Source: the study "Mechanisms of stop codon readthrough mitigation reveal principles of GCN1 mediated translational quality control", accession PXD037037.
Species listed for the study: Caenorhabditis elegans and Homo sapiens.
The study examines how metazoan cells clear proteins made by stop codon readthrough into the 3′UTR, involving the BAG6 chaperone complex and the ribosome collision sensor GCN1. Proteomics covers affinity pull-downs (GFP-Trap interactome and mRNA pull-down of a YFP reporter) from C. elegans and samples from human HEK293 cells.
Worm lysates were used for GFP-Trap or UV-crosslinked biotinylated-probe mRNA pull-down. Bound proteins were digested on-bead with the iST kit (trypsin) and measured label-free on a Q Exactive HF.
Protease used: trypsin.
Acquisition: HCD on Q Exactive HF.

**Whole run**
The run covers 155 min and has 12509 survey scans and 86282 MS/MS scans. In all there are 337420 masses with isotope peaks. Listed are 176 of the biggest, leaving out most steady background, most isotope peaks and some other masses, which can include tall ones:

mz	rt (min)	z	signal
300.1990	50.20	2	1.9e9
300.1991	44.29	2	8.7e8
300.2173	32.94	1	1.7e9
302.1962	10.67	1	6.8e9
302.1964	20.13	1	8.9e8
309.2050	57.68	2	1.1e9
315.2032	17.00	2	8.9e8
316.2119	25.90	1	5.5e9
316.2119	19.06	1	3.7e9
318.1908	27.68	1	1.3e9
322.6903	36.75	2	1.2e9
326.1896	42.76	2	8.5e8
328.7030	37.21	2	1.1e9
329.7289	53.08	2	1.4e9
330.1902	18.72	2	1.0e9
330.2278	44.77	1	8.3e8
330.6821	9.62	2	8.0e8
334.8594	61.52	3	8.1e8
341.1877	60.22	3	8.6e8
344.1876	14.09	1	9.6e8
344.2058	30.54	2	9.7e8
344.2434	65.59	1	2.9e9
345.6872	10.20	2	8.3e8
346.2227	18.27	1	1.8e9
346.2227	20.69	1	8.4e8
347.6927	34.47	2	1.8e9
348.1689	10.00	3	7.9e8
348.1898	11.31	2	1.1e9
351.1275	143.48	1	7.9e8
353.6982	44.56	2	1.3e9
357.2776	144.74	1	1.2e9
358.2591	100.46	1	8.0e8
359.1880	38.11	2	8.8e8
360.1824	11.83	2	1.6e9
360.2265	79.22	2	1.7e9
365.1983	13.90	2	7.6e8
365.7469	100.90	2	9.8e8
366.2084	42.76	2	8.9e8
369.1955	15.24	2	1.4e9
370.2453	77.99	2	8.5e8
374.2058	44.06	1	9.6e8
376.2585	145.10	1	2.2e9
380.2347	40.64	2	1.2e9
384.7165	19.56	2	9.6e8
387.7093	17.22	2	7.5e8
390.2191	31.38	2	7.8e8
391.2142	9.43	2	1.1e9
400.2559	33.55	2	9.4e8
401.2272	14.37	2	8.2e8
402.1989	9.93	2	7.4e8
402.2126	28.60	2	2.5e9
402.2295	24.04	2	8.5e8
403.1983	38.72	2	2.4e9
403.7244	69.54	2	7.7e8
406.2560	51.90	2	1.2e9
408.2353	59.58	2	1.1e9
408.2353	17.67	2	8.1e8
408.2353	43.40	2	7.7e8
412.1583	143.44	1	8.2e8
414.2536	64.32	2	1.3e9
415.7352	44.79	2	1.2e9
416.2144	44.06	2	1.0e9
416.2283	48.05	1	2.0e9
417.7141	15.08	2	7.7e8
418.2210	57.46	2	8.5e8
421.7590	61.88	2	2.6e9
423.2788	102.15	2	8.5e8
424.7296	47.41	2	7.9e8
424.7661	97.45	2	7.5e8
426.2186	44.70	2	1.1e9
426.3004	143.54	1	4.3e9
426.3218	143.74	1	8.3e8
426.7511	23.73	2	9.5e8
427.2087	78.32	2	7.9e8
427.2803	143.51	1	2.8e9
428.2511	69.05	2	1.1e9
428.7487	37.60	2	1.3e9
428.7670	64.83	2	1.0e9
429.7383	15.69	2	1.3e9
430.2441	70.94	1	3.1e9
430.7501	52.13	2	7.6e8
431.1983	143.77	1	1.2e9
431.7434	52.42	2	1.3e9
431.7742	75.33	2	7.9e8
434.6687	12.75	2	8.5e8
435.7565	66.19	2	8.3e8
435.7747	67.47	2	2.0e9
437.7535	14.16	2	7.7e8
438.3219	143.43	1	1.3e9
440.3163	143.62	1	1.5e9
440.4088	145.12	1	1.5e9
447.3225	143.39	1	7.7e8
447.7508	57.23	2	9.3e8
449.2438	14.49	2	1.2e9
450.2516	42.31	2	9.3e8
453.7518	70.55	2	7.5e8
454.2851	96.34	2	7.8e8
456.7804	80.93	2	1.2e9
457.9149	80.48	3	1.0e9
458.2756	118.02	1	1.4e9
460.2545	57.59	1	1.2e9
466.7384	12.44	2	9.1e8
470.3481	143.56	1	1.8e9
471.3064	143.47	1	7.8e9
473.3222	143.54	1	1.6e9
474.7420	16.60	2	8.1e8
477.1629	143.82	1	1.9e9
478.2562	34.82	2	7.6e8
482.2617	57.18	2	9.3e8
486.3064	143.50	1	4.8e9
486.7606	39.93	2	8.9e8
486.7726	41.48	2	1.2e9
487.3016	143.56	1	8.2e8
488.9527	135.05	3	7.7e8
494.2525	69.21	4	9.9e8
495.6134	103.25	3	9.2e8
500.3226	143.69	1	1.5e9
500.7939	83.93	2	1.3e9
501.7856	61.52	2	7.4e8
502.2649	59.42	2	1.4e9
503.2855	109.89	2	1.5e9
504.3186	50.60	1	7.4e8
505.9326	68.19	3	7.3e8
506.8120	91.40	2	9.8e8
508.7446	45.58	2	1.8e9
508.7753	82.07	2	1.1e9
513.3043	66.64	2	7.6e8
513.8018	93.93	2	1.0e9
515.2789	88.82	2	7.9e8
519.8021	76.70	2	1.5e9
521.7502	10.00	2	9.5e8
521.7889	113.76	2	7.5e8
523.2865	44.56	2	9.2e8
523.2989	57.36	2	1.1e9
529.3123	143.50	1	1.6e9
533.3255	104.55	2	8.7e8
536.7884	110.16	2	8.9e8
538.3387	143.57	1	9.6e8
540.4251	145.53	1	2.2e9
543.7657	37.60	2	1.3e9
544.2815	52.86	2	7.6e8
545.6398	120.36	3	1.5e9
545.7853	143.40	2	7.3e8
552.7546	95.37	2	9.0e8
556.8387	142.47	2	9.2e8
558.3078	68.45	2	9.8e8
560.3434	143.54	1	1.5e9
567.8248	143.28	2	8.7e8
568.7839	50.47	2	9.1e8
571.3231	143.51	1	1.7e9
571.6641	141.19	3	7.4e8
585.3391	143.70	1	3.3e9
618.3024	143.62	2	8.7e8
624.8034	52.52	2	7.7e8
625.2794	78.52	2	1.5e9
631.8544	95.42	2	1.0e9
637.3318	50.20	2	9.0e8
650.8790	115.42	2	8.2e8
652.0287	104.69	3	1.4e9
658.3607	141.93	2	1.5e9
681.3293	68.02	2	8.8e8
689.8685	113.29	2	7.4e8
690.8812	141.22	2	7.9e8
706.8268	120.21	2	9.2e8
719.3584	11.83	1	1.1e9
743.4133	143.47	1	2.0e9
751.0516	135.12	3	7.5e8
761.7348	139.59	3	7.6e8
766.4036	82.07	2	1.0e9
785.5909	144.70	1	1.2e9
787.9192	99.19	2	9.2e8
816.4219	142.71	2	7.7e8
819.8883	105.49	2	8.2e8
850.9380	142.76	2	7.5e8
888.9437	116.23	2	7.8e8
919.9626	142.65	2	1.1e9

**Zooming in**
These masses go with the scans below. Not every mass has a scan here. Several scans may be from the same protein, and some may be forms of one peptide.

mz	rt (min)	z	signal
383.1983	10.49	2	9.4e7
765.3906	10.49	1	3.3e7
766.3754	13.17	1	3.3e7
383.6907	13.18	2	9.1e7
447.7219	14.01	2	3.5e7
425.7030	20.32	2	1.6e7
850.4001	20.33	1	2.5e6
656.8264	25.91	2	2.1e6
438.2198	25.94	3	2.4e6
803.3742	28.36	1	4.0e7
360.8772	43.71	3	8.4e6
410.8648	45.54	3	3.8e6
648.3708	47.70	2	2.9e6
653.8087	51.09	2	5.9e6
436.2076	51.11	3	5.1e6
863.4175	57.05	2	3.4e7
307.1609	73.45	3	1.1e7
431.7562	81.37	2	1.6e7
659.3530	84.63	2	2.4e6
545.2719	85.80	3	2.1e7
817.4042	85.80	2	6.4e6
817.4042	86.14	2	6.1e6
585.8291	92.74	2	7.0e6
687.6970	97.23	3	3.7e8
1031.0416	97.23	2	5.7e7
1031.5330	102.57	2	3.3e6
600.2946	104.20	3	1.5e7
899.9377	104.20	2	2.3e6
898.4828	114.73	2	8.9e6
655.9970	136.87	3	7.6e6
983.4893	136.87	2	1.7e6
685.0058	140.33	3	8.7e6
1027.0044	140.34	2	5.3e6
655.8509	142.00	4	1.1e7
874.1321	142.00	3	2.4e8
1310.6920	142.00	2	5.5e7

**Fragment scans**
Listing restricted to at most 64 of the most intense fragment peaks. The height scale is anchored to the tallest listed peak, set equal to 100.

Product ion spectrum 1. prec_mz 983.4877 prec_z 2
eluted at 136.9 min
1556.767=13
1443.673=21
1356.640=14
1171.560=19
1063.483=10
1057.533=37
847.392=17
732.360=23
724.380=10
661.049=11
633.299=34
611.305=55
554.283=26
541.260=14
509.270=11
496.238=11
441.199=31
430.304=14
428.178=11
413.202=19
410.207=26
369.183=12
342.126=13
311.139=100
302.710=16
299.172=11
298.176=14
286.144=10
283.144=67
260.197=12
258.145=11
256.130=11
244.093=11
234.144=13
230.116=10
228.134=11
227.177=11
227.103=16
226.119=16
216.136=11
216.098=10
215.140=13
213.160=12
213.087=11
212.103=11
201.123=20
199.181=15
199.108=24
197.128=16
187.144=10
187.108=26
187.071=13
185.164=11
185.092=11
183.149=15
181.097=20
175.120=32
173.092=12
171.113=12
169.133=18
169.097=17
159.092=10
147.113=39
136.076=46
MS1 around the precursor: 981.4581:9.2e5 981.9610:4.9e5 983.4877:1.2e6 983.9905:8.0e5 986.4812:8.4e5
Marked peaks: y1 = 147.113, y2 = 234.144, y4 = 496.238, y5 = 633.299, y6 = 732.360, y7 = 847.392, y9 = 1057.533, y10 = 1171.560, y12 = 1356.640, y13 = 1443.673, y14 = 1556.767, b2 = 311.139, b3 = 410.207, y2-18 = 216.136, a2 = 283.144, VL-28 internal = 185.164, LS internal = 201.123, NP internal = 212.103, VL internal = 213.160, immonium Y = 136.076
Sequences that fit: {"FYVLSNANPLDVHDFSK": "99%"}
Protein: Peptide transporter family 2 (pept-2, Q17758)

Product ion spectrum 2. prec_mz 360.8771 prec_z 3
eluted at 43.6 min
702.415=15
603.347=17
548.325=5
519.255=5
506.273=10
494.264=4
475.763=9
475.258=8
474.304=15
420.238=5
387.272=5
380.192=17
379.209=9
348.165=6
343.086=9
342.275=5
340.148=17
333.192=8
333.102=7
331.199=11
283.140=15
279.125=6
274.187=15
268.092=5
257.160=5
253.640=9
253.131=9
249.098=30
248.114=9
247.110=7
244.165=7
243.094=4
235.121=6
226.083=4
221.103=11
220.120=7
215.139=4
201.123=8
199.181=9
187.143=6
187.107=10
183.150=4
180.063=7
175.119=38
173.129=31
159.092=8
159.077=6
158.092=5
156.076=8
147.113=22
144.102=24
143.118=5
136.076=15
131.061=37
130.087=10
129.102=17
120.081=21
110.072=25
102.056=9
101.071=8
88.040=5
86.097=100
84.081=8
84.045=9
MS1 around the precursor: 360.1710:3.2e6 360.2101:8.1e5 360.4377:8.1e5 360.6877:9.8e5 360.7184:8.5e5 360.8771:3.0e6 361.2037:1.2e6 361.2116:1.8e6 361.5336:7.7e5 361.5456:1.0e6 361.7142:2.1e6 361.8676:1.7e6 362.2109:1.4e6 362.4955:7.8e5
Marked peaks: y1 = 175.119, y2 = 274.187, y3 = 387.272, y4 = 474.304, y5 = 603.347, y6 = 702.415, y7(2+) = 420.238, b3 = 379.209, y1-17 = 158.092, y2-17 = 257.160, immonium E-18 = 84.045, immonium L/I = 86.097, immonium Q = 101.071, immonium E = 102.056, immonium H = 110.072
Sequences that fit: {"LQHVESIVR": "99%"}
Protein: Exportin-7 (xpo-7, Q18476)

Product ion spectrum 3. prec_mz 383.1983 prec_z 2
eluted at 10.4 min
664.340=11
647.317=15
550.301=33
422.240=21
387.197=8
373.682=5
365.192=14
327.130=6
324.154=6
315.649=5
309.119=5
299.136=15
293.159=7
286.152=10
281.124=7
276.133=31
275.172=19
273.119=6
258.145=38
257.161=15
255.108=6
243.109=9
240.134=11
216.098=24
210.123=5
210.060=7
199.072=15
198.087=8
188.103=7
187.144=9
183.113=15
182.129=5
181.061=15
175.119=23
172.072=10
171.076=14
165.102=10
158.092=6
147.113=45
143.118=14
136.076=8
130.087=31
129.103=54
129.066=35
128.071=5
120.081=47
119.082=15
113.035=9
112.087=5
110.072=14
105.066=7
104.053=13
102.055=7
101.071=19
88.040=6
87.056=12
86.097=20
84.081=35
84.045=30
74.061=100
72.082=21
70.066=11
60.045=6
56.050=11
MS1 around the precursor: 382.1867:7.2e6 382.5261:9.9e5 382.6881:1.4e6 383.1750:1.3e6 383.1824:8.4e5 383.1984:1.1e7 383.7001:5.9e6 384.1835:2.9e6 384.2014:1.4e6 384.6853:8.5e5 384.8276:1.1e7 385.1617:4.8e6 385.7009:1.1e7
Marked peaks: y1 = 147.113, y2 = 275.172, y3 = 422.240, y5 = 550.301, y6 = 664.340, b2 = 216.098, b3 = 273.119, y1-18 = 129.103, y1-17 = 130.087, y2-18 = 257.161, y2-17 = 258.145, y6-17 = 647.317, b2-18 = 198.087, b2-17 = 199.072, b3-18 = 255.108, b4-17 = 327.130, a1 = 74.061, a2 = 188.103, GA internal = 129.066, NG internal = 172.072, NGA internal = 243.109, FQ internal = 276.133, immonium Q-17 = 84.045, immonium K-17 = 84.081, immonium N = 87.056, immonium Q = 101.071, immonium F = 120.081
Sequences that fit: {"TNGAFQK": "99%"}
Protein: Large ribosomal subunit protein eL21 (rpl-21, P34334)

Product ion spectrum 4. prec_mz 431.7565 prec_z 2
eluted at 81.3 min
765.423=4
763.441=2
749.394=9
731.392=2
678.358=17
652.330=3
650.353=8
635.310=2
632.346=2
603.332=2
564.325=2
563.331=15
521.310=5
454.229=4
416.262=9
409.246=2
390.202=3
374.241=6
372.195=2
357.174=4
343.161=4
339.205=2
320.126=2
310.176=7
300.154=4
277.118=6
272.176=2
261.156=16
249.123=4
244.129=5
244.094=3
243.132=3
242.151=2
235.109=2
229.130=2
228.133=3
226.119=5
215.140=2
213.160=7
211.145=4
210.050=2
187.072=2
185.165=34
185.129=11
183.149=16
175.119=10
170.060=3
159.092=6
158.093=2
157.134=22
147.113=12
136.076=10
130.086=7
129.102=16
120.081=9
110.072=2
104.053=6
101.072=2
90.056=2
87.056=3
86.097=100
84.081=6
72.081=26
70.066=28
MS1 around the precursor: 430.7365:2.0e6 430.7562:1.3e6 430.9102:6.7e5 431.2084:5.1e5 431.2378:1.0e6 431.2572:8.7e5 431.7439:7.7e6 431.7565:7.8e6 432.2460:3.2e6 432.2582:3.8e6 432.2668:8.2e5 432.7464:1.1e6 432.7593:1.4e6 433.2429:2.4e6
Marked peaks: y1 = 147.113, y2 = 261.156, y3 = 374.241, y4 = 521.310, y5 = 650.353, y6 = 763.441, b2 = 213.160, y1-18 = 129.102, y1-17 = 130.086, y2-17 = 244.129, a2 = 185.165, LN internal = 228.133, Q(deam)F-28 internal = 249.123, Q(deam)F internal = 277.118, LQ(deam)F internal = 390.202, immonium V = 72.081, immonium K-17 = 84.081, immonium L/I = 86.097, immonium N = 87.056, immonium F = 120.081
Sequences that fit: {"VLQ(deam)FLNK": "99%"}
Protein: Kynureninase (kynu-1, Q18026)

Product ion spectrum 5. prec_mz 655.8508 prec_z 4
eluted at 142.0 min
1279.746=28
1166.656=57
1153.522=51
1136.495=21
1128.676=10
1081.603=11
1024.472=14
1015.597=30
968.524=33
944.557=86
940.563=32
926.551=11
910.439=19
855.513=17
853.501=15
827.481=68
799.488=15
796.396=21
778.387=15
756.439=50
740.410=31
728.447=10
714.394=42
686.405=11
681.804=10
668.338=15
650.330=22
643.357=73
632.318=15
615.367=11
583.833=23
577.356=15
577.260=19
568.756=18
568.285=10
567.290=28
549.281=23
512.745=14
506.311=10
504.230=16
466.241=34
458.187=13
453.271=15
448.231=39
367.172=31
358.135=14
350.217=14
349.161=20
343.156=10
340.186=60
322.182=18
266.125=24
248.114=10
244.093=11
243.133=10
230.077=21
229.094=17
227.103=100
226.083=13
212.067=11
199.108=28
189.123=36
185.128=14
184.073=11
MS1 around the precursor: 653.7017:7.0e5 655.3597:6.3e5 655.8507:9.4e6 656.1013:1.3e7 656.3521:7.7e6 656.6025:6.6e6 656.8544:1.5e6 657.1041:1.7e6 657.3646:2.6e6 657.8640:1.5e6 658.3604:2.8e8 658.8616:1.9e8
Marked peaks: y2 = 189.123, y8 = 944.557, y9 = 1015.597, y10 = 1128.676, b3 = 266.125, b4 = 367.172, b5 = 466.241, b6 = 567.290, b7 = 668.338, b8 = 796.396, b9 = 910.439, b10 = 1024.472, b10(2+) = 512.745, b11 = 1153.522, b11(2+) = 577.260, y8-18 = 926.551, b3-18 = 248.114, b4-18 = 349.161, b5-18 = 448.231, b6-18 = 549.281, b7-18 = 650.330, b8-18 = 778.387, b10-17(2+) = 504.230, b11-17 = 1136.495, b11-17(2+) = 568.756, b13-17(2+) = 681.804, LA internal = 185.128, EP-28 internal = 199.108, NE-18 internal = 226.083, EP internal = 227.103, NN internal = 229.094, EL internal = 243.133, NE internal = 244.093, PEL internal = 340.186, NNE internal = 358.135, PELL internal = 453.271, PLRFE internal = 643.357, PLRFEI internal = 756.439
Sequences that fit: {"GAHTVTTQNNEPELLAPLRFEIVA": "99%"}
Protein: Large ribosomal subunit protein eL21 (rpl-21, P34334)

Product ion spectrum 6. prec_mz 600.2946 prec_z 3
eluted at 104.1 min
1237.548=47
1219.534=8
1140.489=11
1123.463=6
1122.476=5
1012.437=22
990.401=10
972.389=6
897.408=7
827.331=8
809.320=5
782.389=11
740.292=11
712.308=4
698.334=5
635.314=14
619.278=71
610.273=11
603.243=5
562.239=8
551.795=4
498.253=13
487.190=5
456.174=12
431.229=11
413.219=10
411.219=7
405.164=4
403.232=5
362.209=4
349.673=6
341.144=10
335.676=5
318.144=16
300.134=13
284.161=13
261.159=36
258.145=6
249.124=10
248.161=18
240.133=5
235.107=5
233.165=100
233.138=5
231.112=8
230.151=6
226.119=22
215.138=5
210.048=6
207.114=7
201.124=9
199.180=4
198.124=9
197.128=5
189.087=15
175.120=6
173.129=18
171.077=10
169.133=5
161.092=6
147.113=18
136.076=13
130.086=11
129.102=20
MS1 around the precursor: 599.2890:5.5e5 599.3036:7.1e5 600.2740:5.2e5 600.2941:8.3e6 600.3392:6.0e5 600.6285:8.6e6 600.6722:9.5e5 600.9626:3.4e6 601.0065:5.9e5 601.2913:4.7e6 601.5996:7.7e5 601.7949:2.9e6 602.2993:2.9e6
Marked peaks: y1 = 147.113, y2 = 248.161, y3 = 411.219, y4 = 498.253, y5 = 635.314, y6 = 782.389, y7 = 897.408, y8 = 1012.437, y9 = 1140.489, y10 = 1237.548, y10(2+) = 619.278, b2 = 261.159, b3 = 362.209, y1-18 = 129.102, y1-17 = 130.086, y2-18 = 230.151, y9-18 = 1122.476, y9-17 = 1123.463, y9-17(2+) = 562.239, y10-18 = 1219.534, y10-18(2+) = 610.273, b4-18 = 431.229, a2 = 233.165, TS-28 internal = 161.092, TS-18 internal = 171.077, SI-28 internal = 173.129, TS internal = 189.087, PQ-28 internal = 198.124, SI internal = 201.124, PQ internal = 226.119, FT-18 internal = 231.112, FT internal = 249.124, PQD internal = 341.144, PQDD internal = 456.174, DFHS internal = 487.190, PQDDF internal = 603.243, immonium Y = 136.076
Sequences that fit: {"LFTSIPQDDFHSYTK": "99%"}
Protein: Exportin-7 (xpo-7, Q18476)

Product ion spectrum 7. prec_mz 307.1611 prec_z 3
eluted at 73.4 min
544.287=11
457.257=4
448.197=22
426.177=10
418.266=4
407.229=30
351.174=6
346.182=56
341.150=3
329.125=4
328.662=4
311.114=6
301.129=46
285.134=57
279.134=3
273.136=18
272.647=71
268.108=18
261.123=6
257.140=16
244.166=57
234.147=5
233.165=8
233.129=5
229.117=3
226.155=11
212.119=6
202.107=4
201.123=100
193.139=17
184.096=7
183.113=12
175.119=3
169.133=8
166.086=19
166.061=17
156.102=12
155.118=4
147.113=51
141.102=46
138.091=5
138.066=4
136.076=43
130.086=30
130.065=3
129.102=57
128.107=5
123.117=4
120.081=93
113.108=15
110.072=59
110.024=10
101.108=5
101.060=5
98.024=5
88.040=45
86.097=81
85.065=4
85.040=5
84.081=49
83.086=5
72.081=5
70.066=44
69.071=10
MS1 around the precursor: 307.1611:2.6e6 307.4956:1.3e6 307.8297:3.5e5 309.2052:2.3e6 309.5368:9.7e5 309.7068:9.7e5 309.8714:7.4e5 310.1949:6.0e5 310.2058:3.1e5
Marked peaks: y1 = 147.113, y2 = 244.166, y3 = 407.229, y4 = 544.287, y4(2+) = 272.647, y5(2+) = 346.182, b2 = 229.117, y1-18 = 129.102, y1-17 = 130.086, y2-18 = 226.155, a1 = 88.040, a2 = 201.123, YP-28 internal = 233.129, FH-28 internal = 257.140, YP internal = 261.123, HY-28 internal = 273.136, FH internal = 285.134, HY internal = 301.129, FHY internal = 448.197, immonium P = 70.066, immonium K-17 = 84.081, immonium L/I = 86.097, immonium K = 101.108, immonium H = 110.072, immonium F = 120.081, immonium Y = 136.076
Sequences that fit: {"DLFHYPK": "99%"}
Protein: Kynureninase (kynu-1, Q18026)

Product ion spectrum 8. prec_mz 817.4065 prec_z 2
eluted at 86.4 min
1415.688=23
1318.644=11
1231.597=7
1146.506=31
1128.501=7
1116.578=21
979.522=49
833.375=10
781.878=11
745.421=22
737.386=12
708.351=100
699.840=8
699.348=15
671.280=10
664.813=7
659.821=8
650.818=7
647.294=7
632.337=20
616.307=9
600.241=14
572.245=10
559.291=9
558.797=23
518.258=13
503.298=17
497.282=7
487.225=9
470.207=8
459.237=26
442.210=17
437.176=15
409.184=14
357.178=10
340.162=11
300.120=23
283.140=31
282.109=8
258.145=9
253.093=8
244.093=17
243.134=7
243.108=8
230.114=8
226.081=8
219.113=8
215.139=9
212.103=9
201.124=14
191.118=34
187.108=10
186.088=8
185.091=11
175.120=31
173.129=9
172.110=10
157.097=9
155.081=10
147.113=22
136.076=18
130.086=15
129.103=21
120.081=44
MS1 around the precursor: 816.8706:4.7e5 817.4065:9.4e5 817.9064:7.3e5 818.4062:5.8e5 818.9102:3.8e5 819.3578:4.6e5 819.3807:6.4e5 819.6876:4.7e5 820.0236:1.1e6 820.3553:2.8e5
Marked peaks: y1 = 175.120, y4 = 503.298, y5 = 632.337, y6 = 745.421, y8 = 979.522, y9 = 1116.578, y9(2+) = 558.797, y10 = 1231.597, y10(2+) = 616.307, y11 = 1318.644, y11(2+) = 659.821, y12 = 1415.688, y12(2+) = 708.351, y13(2+) = 781.878, b2 = 219.113, y11-18(2+) = 650.818, y12-18(2+) = 699.348, y12-17(2+) = 699.840, a2 = 191.118, PS-28 internal = 157.097, PS internal = 185.091, IE-28 internal = 215.139, IE internal = 243.134, DH internal = 253.093, PSD-18 internal = 282.109, PSD internal = 300.120, PSDH internal = 437.176, PSDHY internal = 600.241, PSDHYA internal = 671.280, immonium F = 120.081, immonium Y = 136.076
Sequences that fit: {"AFPSDHYAIESQIR": "99%"}
Protein: Kynureninase (kynu-1, Q18026)

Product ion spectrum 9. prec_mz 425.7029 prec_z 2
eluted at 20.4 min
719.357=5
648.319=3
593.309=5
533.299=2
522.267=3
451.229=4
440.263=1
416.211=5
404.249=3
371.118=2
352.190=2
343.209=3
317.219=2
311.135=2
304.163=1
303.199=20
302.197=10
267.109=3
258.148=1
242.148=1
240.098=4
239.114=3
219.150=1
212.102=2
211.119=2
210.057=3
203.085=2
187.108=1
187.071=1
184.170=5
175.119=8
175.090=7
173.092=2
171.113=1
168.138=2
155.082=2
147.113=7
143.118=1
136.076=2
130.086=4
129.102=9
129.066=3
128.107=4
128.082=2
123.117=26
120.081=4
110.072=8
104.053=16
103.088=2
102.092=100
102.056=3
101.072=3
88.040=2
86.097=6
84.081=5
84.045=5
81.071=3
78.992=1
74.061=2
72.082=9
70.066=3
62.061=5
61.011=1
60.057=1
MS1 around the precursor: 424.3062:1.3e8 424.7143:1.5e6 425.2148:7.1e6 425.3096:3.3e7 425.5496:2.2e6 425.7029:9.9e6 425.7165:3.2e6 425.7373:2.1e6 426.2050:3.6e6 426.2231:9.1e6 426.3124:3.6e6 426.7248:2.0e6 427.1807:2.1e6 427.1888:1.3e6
Marked peaks: y1 = 147.113, y3 = 317.219, y4 = 404.249, y5 = 533.299, y6 = 648.319, y7 = 719.357, b2 = 203.085, y1-18 = 129.102, y1-17 = 130.086, y5-18(2+) = 258.148, a2 = 175.090, immonium E-18 = 84.045, immonium K-17 = 84.081, immonium L/I = 86.097, immonium D = 88.040, immonium E = 102.056, immonium M = 104.053
Sequences that fit: {"MADESGIK": "99%"}
Protein: Kynureninase (kynu-1, Q18026)

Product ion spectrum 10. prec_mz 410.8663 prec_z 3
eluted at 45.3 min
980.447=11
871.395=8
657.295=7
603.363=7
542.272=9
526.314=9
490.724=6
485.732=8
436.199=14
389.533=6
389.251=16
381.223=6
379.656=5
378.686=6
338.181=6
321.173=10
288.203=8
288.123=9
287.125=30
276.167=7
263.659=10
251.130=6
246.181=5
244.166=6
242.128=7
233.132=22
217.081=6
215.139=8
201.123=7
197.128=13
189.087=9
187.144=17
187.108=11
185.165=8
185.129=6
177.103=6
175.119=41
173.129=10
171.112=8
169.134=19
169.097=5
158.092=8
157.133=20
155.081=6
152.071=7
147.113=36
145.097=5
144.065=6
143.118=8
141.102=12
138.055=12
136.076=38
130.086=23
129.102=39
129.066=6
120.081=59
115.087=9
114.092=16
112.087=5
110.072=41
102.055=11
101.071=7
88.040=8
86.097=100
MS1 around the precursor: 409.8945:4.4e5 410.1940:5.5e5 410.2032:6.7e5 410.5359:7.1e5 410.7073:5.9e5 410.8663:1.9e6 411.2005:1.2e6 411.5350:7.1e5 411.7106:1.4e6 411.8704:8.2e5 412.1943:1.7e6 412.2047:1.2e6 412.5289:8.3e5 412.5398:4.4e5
Marked peaks: y2 = 288.203, y3 = 389.251, y4 = 526.314, y4(2+) = 263.659, y5(2+) = 321.173, y6(2+) = 378.686, y7 = 871.395, y7(2+) = 436.199, y8(2+) = 485.732, y9(2+) = 542.272, y1-18 = 114.092, b2-64 = 197.128, a2 = 233.132, prec-64(3+) = 389.533, immonium L/I = 86.097, immonium D = 88.040, immonium H = 110.072, immonium R-17 = 112.087
Sequences that fit: {"M(ox)IVDDDHTRI": "99%"}
Protein: Peptide transporter family 2 (pept-2, Q17758)

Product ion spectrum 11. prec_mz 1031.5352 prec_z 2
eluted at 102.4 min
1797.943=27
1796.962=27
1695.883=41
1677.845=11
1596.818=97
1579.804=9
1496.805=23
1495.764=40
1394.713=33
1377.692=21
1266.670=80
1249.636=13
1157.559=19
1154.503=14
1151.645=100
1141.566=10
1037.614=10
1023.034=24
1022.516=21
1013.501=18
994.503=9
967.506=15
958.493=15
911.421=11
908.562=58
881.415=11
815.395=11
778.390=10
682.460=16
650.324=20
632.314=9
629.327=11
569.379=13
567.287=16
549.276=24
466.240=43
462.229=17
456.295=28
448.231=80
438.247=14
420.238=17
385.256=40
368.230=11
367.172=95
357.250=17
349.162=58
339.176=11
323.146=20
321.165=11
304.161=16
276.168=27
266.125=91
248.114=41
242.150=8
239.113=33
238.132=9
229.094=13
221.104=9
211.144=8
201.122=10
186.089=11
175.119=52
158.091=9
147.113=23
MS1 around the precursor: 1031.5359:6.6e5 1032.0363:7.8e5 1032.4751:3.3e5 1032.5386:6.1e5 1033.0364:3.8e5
Relative to scan 5, this peptide measures about 558.32 Da lighter. The peaks in common include scan 5's b3, b4, b5 and b6.
Marked peaks: y1 = 175.119, y3 = 385.256, y4 = 456.295, y5 = 569.379, y6 = 682.460, y8 = 908.562, y9 = 1037.614, y10 = 1151.645, y11 = 1266.670, y12 = 1394.713, y13 = 1495.764, y14 = 1596.818, y15 = 1695.883, y16 = 1796.962, y17(2+) = 967.506, b3 = 266.125, b4 = 367.172, b5 = 466.240, b6 = 567.287, b9 = 911.421, b11 = 1154.503, y1-17 = 158.091, y3-17 = 368.230, y11-17 = 1249.636, y12-17 = 1377.692, y14-17 = 1579.804, y17-18(2+) = 958.493, y18-17(2+) = 994.503, b3-18 = 248.114, b4-18 = 349.162, b5-18 = 448.231, b6-18 = 549.276, b7-18 = 650.324, b8-18 = 778.390, a3 = 238.132, a4 = 339.176, a5 = 438.247, prec-18(2+) = 1022.516, prec-17(2+) = 1023.034, TV internal = 201.122, PL internal = 211.144, HT-18 internal = 221.104, HT internal = 239.113
Sequences that fit: {"GAHTVTTQN(deam)NEPELLAPLR": "99%"}
Protein: Large ribosomal subunit protein eL21 (rpl-21, P34334)

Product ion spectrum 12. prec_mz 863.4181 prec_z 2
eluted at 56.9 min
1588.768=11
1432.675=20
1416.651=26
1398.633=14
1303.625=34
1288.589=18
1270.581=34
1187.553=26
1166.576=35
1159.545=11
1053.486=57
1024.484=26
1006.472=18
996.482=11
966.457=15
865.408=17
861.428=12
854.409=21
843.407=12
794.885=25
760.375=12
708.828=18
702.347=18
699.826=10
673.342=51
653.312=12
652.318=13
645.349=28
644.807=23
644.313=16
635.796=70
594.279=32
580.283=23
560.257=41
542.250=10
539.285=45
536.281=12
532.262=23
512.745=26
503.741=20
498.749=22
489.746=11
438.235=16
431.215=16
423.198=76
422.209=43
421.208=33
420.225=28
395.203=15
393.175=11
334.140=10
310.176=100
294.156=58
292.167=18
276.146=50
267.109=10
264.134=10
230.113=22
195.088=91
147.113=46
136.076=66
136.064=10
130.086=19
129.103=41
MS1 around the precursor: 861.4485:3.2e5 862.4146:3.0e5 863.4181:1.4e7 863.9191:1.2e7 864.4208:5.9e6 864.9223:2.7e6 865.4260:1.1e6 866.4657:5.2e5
Marked peaks: y1 = 147.113, y2 = 310.176, y3 = 438.235, y4 = 539.285, y5 = 702.347, y6 = 865.408, y7 = 966.457, y8 = 1053.486, y9 = 1166.576, y10 = 1303.625, y10(2+) = 652.318, y11 = 1432.675, y13 = 1588.768, y13(2+) = 794.885, b2 = 195.088, b3 = 294.156, b4 = 423.198, b5 = 560.257, b6 = 673.342, b7 = 760.375, b8 = 861.428, b8(2+) = 431.215, b9 = 1024.484, b9(2+) = 512.745, b10 = 1187.553, b10(2+) = 594.279, b11 = 1288.589, b11(2+) = 644.807, b12 = 1416.651, b12(2+) = 708.828, y1-18 = 129.103, y1-17 = 130.086, y2-18 = 292.167, y3-18 = 420.225, y3-17 = 421.208, b3-18 = 276.146, b5-18 = 542.250, b8-18 = 843.407, b8-18(2+) = 422.209, b9-18 = 1006.472, b9-18(2+) = 503.741, b11-18 = 1270.581, b11-18(2+) = 635.796, b12-18 = 1398.633, b12-18(2+) = 699.826, a4 = 395.203, a5 = 532.262, a6 = 645.349, prec-18(2+) = 854.409, TQ internal = 230.113, EH internal = 267.109, YTQ internal = 393.175, immonium Y = 136.076
Sequences that fit: {"HGVEHLSTYYTQYK": "99%"}
Protein: Large ribosomal subunit protein eL21 (rpl-21, P34334)

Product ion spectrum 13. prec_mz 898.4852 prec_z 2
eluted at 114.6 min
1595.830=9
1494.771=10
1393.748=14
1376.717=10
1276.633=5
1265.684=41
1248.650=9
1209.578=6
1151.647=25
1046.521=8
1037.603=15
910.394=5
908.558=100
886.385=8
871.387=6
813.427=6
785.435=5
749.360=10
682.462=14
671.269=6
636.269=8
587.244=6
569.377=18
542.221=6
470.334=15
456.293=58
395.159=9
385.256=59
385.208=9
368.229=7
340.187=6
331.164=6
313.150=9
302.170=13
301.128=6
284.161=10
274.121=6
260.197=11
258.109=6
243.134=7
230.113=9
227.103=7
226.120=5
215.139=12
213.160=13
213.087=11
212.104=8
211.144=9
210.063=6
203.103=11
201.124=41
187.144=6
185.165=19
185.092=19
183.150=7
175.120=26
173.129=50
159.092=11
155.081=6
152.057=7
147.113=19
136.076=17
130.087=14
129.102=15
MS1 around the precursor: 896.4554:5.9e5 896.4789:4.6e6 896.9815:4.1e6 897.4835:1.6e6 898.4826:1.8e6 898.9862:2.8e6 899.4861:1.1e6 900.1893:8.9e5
Against scan 11, this peptide measures about 266.10 Da lighter. Recurring here: that scan's y1, y3, y4, y5, y6, y8, y9 and y10.
Marked peaks: y1 = 175.120, y3 = 385.256, y4 = 456.293, y5 = 569.377, y6 = 682.462, y8 = 908.558, y9 = 1037.603, y10 = 1151.647, y11 = 1265.684, y12 = 1393.748, y14 = 1595.830, b2 = 201.124, b3 = 302.170, y3-17 = 368.229, y11-17 = 1248.650, y12-17 = 1376.717, b3-18 = 284.161, b4-18 = 385.208, b8-17 = 871.387, b11-18 = 1209.578, a2 = 173.129, PL-28 internal = 183.150, TT-18 internal = 185.092, TT internal = 203.103, PL internal = 211.144, TQ-18 internal = 212.104, EL-28 internal = 215.139, EP internal = 227.103, TQ internal = 230.113, EL internal = 243.134, TTQ-18 internal = 313.150, TTQ internal = 331.164, PEL internal = 340.187
Sequences that fit: {"TVTTQNNEPELLAPLR": "99%"}
Protein: Large ribosomal subunit protein eL21 (rpl-21, P34334)

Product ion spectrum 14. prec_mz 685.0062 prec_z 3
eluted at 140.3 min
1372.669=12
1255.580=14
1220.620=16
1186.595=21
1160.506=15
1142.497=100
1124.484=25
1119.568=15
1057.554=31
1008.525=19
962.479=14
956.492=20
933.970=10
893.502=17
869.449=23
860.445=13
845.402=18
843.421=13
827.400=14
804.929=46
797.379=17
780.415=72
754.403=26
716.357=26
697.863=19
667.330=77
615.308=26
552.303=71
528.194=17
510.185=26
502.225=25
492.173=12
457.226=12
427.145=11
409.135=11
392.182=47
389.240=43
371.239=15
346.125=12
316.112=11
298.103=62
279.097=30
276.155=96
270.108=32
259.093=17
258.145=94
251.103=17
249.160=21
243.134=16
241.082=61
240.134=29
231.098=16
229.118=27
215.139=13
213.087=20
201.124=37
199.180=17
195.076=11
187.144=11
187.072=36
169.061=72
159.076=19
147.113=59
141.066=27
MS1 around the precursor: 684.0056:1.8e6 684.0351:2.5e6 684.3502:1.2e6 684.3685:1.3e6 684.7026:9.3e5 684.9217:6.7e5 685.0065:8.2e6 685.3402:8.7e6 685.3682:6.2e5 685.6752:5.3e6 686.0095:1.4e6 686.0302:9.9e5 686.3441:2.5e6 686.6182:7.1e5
Marked peaks: y1 = 147.113, y2 = 276.155, y3 = 389.240, y4 = 552.303, y5 = 667.330, y6 = 780.415, y7 = 893.502, y8 = 1008.525, y11(2+) = 697.863, y12(2+) = 754.403, y13(2+) = 804.929, y14(2+) = 869.449, y15(2+) = 933.970, y16(2+) = 962.479, b2 = 187.072, b3 = 316.112, b10 = 1160.506, y2-18 = 258.145, y9-18 = 1119.568, y14-18(2+) = 860.445, b2-18 = 169.061, b3-18 = 298.103, b4-18 = 427.145, b5-18 = 528.194, b7-18 = 797.379, b10-18 = 1142.497, b11-18 = 1255.580, a2 = 159.076, TL-28 internal = 187.144, DI-28 internal = 201.124, ET-18 internal = 213.087, TL internal = 215.139, DI internal = 229.118, ET internal = 231.098, EE-18 internal = 241.082, IE internal = 243.134, DY-28 internal = 251.103, EE internal = 259.093, DY internal = 279.097, TED internal = 346.125, TLR internal = 371.239, LDY internal = 392.182, DILD internal = 457.226, RTED internal = 502.225
Sequences that fit: {"EGEETLRTEDILDYIEK": "99%"}
Protein: Kynureninase (kynu-1, Q18026)

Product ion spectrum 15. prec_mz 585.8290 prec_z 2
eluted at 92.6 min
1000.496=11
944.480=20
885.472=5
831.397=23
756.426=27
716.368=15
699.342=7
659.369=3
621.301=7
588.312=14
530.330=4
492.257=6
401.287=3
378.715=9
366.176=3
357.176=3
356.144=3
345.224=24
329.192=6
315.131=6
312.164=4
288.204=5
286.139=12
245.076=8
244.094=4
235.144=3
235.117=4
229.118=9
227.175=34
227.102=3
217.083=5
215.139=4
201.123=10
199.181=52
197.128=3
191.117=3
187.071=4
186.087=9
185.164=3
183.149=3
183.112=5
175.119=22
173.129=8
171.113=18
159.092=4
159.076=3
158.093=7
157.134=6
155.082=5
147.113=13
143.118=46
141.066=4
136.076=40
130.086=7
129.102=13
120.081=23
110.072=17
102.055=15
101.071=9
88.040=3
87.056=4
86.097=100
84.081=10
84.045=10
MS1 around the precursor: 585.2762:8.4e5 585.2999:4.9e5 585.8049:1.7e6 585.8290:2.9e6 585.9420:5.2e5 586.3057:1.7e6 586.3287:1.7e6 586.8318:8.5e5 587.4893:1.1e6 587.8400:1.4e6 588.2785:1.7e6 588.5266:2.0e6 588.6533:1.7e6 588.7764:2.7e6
Marked peaks: y1 = 175.119, y2 = 288.204, y3 = 345.224, y6 = 588.312, y7 = 716.368, y8 = 831.397, y9 = 944.480, b2 = 227.175, y1-17 = 158.093, y7-17 = 699.342, a2 = 199.181, GL-28 internal = 143.118, AD-28 internal = 159.076, GL internal = 171.113, QG internal = 186.087, AD internal = 187.071, ID-28 internal = 201.123, ID internal = 229.118, DQ internal = 244.094, DGL internal = 286.139, IDQ internal = 357.176, immonium Q-17 = 84.045, immonium L/I = 86.097, immonium D = 88.040, immonium Q = 101.071
Sequences that fit: {"LLIDQGADGLR": "99%"}
Protein: Inosine-5'-monophosphate dehydrogenase (T22D1.3, Q9GZH3)

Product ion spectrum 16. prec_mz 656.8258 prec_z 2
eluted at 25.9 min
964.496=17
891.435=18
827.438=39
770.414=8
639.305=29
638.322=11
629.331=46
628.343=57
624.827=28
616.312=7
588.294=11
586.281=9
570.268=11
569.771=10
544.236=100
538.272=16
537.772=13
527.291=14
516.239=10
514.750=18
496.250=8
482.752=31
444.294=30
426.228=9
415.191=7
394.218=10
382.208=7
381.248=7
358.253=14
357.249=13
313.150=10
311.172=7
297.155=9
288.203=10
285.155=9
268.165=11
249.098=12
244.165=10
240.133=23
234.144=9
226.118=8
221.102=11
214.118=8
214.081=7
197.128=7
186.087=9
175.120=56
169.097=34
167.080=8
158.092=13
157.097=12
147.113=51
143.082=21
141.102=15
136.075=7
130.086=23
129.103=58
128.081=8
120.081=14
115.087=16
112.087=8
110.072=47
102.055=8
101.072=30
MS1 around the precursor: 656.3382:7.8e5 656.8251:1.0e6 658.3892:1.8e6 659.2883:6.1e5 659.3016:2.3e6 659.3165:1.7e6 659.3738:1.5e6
Marked peaks: y1 = 175.120, y4 = 444.294, y8 = 891.435, y9(2+) = 514.750, b2 = 157.097, b3 = 285.155, b11(2+) = 569.771, y1-17 = 158.092, y7-64 = 770.414, y8-64 = 827.438, y9-64 = 964.496, y9-64(2+) = 482.752, y10-17(2+) = 570.268, a2 = 129.103, prec-64(2+) = 624.827, immonium Q = 101.072, immonium H = 110.072, immonium R-17 = 112.087
Sequences that fit: {"GVQHGM(ox)QDIGVR": "90%"}
Protein: Inosine-5'-monophosphate dehydrogenase (T22D1.3, Q9GZH3)

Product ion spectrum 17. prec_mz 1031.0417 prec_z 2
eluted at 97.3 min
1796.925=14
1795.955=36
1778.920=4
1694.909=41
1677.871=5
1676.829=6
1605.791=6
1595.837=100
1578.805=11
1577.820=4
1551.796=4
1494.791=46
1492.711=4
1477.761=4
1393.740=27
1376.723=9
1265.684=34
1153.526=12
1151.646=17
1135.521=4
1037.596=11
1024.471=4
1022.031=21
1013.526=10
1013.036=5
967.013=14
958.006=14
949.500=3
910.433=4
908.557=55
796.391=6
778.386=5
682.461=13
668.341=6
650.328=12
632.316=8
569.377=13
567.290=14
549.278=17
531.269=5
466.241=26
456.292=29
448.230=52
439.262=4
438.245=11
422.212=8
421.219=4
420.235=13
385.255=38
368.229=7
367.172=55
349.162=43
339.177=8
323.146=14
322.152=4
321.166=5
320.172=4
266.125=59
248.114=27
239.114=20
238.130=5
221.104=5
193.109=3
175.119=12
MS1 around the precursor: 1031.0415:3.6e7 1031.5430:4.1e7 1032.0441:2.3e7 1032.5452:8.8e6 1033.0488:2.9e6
Relative to scan 11, the neutral mass is about 0.99 Da lighter. Recurring here: scan 11's y1, y3, y4, y5, y6, y8, y9 and y10. Moved by the same mass: scan 11's b9 to 910.433, b11 to 1153.526, y11 to 1265.684, y12 to 1393.740, y13 to 1494.791.
Marked peaks: y1 = 175.119, y3 = 385.255, y4 = 456.292, y5 = 569.377, y6 = 682.461, y8 = 908.557, y9 = 1037.596, y10 = 1151.646, y11 = 1265.684, y12 = 1393.740, y13 = 1494.791, y14 = 1595.837, y15 = 1694.909, y16 = 1795.955, y17(2+) = 967.013, b3 = 266.125, b4 = 367.172, b5 = 466.241, b6 = 567.290, b7 = 668.341, b8 = 796.391, b9 = 910.433, b10 = 1024.471, b11 = 1153.526, b14 = 1492.711, b15 = 1605.791, b16 = 1676.829, y3-17 = 368.229, y4-17 = 439.262, y12-17 = 1376.723, y13-17 = 1477.761, y14-18 = 1577.820, y14-17 = 1578.805, y15-17 = 1677.871, y16-17 = 1778.920, y17-18(2+) = 958.006, b3-18 = 248.114, b4-18 = 349.162, b5-18 = 448.230, b6-18 = 549.278, b7-18 = 650.328, b8-18 = 778.386, b11-18 = 1135.521, a3 = 238.130, a4 = 339.177, a5 = 438.245, prec-18(2+) = 1022.031, HT-18 internal = 221.104, HT internal = 239.114
Sequences that fit: {"GAHTVTTQNNEPELLAPLR": "99%"}
Protein: Large ribosomal subunit protein eL21 (rpl-21, P34334)

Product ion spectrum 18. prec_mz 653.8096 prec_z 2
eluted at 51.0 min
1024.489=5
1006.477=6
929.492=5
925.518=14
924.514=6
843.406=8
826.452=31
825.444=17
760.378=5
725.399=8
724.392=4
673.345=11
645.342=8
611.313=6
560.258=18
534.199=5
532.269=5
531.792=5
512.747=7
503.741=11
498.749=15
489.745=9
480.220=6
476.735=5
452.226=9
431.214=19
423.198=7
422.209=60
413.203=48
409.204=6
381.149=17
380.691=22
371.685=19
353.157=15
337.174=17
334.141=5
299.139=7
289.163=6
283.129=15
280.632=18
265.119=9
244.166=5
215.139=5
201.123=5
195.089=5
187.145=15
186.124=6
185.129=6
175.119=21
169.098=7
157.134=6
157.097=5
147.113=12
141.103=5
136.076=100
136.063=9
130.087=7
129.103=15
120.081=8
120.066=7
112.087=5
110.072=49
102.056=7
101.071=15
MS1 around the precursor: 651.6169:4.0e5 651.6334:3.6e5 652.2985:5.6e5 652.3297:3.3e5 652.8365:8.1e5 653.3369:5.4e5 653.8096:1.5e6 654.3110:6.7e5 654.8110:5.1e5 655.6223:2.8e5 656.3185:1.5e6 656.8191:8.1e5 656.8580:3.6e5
Compared with scan 12, the neutral mass is about 419.22 Da lighter. The peaks in common include scan 12's b2, b4, b5, b6, b7, b8(2+), b9 and b9(2+). Moved by the same mass: that scan's y4 to 120.066 (y1 here), y5 to 283.129 (y2 here).
Marked peaks: y1 = 120.066, y2 = 283.129, b2 = 195.089, b4 = 423.198, b5 = 560.258, b5(2+) = 280.632, b6 = 673.345, b6(2+) = 337.174, b7 = 760.378, b7(2+) = 380.691, b8(2+) = 431.214, b9 = 1024.489, b9(2+) = 512.747, y1-18 = 102.056, y2-18 = 265.119, b7-18(2+) = 371.685, b8-18 = 843.406, b8-18(2+) = 422.209, b9-18 = 1006.477, b9-18(2+) = 503.741, GV-28 internal = 129.103, GV internal = 157.097, LS internal = 201.123, immonium H = 110.072, immonium Y = 136.076
Sequences that fit: {"HGVEHLSTYYT": "99%"}
Protein: Large ribosomal subunit protein eL21 (rpl-21, P34334)

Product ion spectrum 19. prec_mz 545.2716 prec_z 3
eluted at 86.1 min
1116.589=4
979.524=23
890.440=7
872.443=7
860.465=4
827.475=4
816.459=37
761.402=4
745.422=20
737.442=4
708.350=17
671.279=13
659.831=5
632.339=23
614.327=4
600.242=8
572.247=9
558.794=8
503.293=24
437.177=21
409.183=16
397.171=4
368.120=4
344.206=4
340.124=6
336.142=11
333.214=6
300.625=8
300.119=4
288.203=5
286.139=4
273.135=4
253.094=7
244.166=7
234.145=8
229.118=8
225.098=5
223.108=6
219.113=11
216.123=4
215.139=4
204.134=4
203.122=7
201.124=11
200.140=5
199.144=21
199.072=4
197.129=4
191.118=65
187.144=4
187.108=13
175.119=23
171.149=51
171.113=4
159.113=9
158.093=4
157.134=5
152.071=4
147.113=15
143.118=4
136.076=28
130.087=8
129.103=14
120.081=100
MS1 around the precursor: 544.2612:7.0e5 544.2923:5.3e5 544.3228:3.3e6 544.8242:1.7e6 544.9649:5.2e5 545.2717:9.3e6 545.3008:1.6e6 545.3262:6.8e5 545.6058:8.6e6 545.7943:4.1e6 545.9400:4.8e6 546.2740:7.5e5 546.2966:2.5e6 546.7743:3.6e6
Same neutral mass as scan 8, in a different charge state and at about the same time. Shared peaks include scan 8's y4, y5, y6, y8, y9, y9(2+), y11(2+) and y12(2+).
Marked peaks: y1 = 175.119, y2 = 288.203, y4 = 503.293, y5 = 632.339, y6 = 745.422, y7 = 816.459, y8 = 979.524, y9 = 1116.589, y9(2+) = 558.794, y11(2+) = 659.831, y12(2+) = 708.350, b2 = 219.113, y1-17 = 158.093, y5-18 = 614.327, a2 = 191.118, DH-28 internal = 225.098, DH internal = 253.094, PSD internal = 300.119, SDH internal = 340.124, PSDH internal = 437.177, PSDHY internal = 600.242, PSDHYA internal = 671.279, immonium F = 120.081, immonium Y = 136.076
Sequences that fit: {"AFPSDHYAIESQIR": "99%"}
Protein: Kynureninase (kynu-1, Q18026)

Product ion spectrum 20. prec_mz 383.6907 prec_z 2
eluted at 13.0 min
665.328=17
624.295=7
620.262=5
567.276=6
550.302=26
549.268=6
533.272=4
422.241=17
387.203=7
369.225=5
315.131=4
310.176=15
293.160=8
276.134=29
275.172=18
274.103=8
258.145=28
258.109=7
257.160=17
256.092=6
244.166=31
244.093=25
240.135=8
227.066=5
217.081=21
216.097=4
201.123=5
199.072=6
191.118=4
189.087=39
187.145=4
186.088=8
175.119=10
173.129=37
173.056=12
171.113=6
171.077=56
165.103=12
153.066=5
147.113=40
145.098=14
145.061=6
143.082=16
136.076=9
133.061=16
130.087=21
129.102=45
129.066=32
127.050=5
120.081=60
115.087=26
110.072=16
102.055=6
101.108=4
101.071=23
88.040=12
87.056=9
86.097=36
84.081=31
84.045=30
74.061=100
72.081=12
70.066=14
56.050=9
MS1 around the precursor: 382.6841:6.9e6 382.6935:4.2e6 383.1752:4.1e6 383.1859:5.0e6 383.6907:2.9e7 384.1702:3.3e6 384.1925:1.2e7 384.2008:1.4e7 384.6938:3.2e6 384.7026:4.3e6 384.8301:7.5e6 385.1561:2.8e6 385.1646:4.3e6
Relative to scan 3, this peptide measures about 0.98 Da heavier. The peaks in common include scan 3's y1, y2, y3 and y5. Shifted by that mass: that scan's b2 to 217.081, b3 to 274.103, y6 to 665.328.
Marked peaks: y1 = 147.113, y2 = 275.172, y3 = 422.241, y5 = 550.302, y6 = 665.328, b2 = 217.081, b3 = 274.103, b6 = 620.262, y1-18 = 129.102, y1-17 = 130.087, y2-18 = 257.160, y2-17 = 258.145, y5-17 = 533.272, b2-18 = 199.072, b3-18 = 256.092, a1 = 74.061, a2 = 189.087, N(deam)GA internal = 244.093, GAF internal = 276.134, immonium Q-17 = 84.045, immonium K-17 = 84.081, immonium Q = 101.071, immonium K = 101.108, immonium F = 120.081
Sequences that fit: {"TN(deam)GAFQK": "99%"}
Protein: Large ribosomal subunit protein eL21 (rpl-21, P34334)

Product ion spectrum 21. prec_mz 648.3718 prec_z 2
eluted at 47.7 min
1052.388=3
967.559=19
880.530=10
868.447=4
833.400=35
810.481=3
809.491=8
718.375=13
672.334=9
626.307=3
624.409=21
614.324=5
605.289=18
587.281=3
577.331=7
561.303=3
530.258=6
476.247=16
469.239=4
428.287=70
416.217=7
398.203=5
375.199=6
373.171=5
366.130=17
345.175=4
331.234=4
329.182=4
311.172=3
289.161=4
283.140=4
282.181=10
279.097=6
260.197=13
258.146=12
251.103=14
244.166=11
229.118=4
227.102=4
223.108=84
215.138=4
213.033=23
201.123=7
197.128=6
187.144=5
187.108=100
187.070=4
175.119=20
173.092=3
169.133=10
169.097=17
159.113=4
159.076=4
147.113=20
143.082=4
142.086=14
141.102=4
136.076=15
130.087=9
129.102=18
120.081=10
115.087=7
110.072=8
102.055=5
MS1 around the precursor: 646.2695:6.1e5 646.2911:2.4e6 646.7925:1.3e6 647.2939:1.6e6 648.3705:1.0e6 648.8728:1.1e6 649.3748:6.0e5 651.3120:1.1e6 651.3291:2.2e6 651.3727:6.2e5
Marked peaks: y1 = 147.113, y2 = 260.197, y3 = 331.234, y4 = 428.287, y6 = 624.409, y8 = 809.491, y9 = 880.530, y10 = 967.559, y11(2+) = 577.331, b2 = 143.082, b3 = 329.182, b4 = 416.217, b7 = 672.334, b9 = 868.447, y1-18 = 129.102, y1-17 = 130.087, b3-18 = 311.172, b4-18 = 398.203, b5-18 = 469.239, a2 = 115.087, PAL internal = 282.181, GQP internal = 283.140, AK(cm)S internal = 345.175
Sequences that fit: {"AAK(cm)SAGQPVPALK": "75%"}
Protein: Large ribosomal subunit protein eL21 (rpl-21, P34334), if the peptide is right

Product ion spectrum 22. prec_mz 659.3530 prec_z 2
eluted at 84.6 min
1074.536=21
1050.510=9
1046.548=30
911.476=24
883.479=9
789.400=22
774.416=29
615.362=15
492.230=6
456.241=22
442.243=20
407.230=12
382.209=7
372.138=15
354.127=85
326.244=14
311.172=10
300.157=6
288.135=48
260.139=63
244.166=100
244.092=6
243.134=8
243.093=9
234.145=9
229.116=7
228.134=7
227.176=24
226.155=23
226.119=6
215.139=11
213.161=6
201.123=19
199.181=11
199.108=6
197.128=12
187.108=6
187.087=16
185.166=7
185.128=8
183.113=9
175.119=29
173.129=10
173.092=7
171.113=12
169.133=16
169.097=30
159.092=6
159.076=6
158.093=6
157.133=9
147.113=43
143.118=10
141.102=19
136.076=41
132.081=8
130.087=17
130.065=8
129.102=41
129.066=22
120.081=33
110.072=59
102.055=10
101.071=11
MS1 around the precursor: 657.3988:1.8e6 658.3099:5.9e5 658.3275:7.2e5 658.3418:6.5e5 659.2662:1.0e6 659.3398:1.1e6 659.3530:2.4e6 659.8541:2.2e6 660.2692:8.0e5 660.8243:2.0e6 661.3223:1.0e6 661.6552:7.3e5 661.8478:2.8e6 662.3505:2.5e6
Compared with scan 7, this peptide measures about 398.23 Da heavier. The peaks in common include scan 7's y1, y2 and y3.
Marked peaks: y1 = 147.113, y2 = 244.166, y3 = 407.230, b2 = 243.134, b6 = 774.416, b7 = 911.476, b7(2+) = 456.241, b8 = 1074.536, y1-18 = 129.102, y1-17 = 130.087, y2-18 = 226.155, b3-17 = 382.209, a1 = 102.055, a2 = 215.139, a7 = 883.479, a8 = 1046.548, immonium H = 110.072, immonium F = 120.081, immonium Y = 136.076
Sequences that fit: {"EIRDLFHYPK": "95%"}
Protein: Kynureninase (kynu-1, Q18026)

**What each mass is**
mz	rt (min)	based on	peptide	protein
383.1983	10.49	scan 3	TNGAFQK	rpl-21
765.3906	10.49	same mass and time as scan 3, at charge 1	TNGAFQK	rpl-21
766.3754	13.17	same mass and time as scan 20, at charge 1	TN(deam)GAFQK	rpl-21
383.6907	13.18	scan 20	TN(deam)GAFQK	rpl-21
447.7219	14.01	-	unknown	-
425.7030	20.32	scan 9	MADESGIK	kynu-1
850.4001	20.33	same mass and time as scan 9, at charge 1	MADESGIK	kynu-1
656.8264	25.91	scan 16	GVQHGM(ox)QDIGVR	T22D1.3
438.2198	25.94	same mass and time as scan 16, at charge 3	GVQHGM(ox)QDIGVR	T22D1.3
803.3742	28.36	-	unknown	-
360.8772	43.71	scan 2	LQHVESIVR	xpo-7
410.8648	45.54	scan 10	M(ox)IVDDDHTRI	pept-2
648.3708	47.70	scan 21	AAK(cm)SAGQPVPALK (uncertain)	rpl-21, if the peptide is right
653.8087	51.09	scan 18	HGVEHLSTYYT	rpl-21
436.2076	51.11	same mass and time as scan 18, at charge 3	HGVEHLSTYYT	rpl-21
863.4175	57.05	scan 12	HGVEHLSTYYTQYK	rpl-21
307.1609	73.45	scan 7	DLFHYPK	kynu-1
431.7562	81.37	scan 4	VLQ(deam)FLNK	kynu-1
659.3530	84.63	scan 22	EIRDLFHYPK	kynu-1
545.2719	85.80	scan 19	AFPSDHYAIESQIR	kynu-1
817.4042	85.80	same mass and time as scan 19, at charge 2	AFPSDHYAIESQIR	kynu-1
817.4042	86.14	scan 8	AFPSDHYAIESQIR	kynu-1
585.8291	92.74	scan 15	LLIDQGADGLR	T22D1.3
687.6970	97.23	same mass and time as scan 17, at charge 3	GAHTVTTQNNEPELLAPLR	rpl-21
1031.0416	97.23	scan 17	GAHTVTTQNNEPELLAPLR	rpl-21
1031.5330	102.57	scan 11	GAHTVTTQN(deam)NEPELLAPLR	rpl-21
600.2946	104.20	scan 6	LFTSIPQDDFHSYTK	xpo-7
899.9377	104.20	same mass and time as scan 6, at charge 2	LFTSIPQDDFHSYTK	xpo-7
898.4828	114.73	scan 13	TVTTQNNEPELLAPLR	rpl-21
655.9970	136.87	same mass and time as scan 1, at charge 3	FYVLSNANPLDVHDFSK	pept-2
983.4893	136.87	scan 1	FYVLSNANPLDVHDFSK	pept-2
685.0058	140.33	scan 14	EGEETLRTEDILDYIEK	kynu-1
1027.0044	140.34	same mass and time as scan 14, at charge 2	EGEETLRTEDILDYIEK	kynu-1
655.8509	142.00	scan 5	GAHTVTTQNNEPELLAPLRFEIVA	rpl-21
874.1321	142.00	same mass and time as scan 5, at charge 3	GAHTVTTQNNEPELLAPLRFEIVA	rpl-21
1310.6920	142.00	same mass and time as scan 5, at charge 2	GAHTVTTQNNEPELLAPLRFEIVA	rpl-21

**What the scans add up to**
- Scans 1 and 10: 2 peptides of Peptide transporter family 2 (pept-2, Q17758). These scans cover residues 575-591 and 776-785 of its 785 residues.
- Scans 2 and 6: 2 peptides of Exportin-7 (xpo-7, Q18476). These scans cover residues 421-429 and 877-891 of its 1096 residues.
- Scans 3, 5, 11, 12, 13, 17, 18 and 20: 6 peptides of Large ribosomal subunit protein eL21 (rpl-21, P34334). These scans cover residues 22-35, 44-50 and 138-161 of its 161 residues. Scan 21 may belong here too.
- Scans 4, 7, 8, 9, 14, 19 and 22: 6 peptides of Kynureninase (kynu-1, Q18026). These scans cover residues 21-35, 54-63, 177-190 and 207-223 of its 478 residues.
- Scans 15 and 16: 2 peptides of Inosine-5'-monophosphate dehydrogenase (T22D1.3, Q9GZH3). These scans cover residues 330-340 and 483-494 of its 534 residues.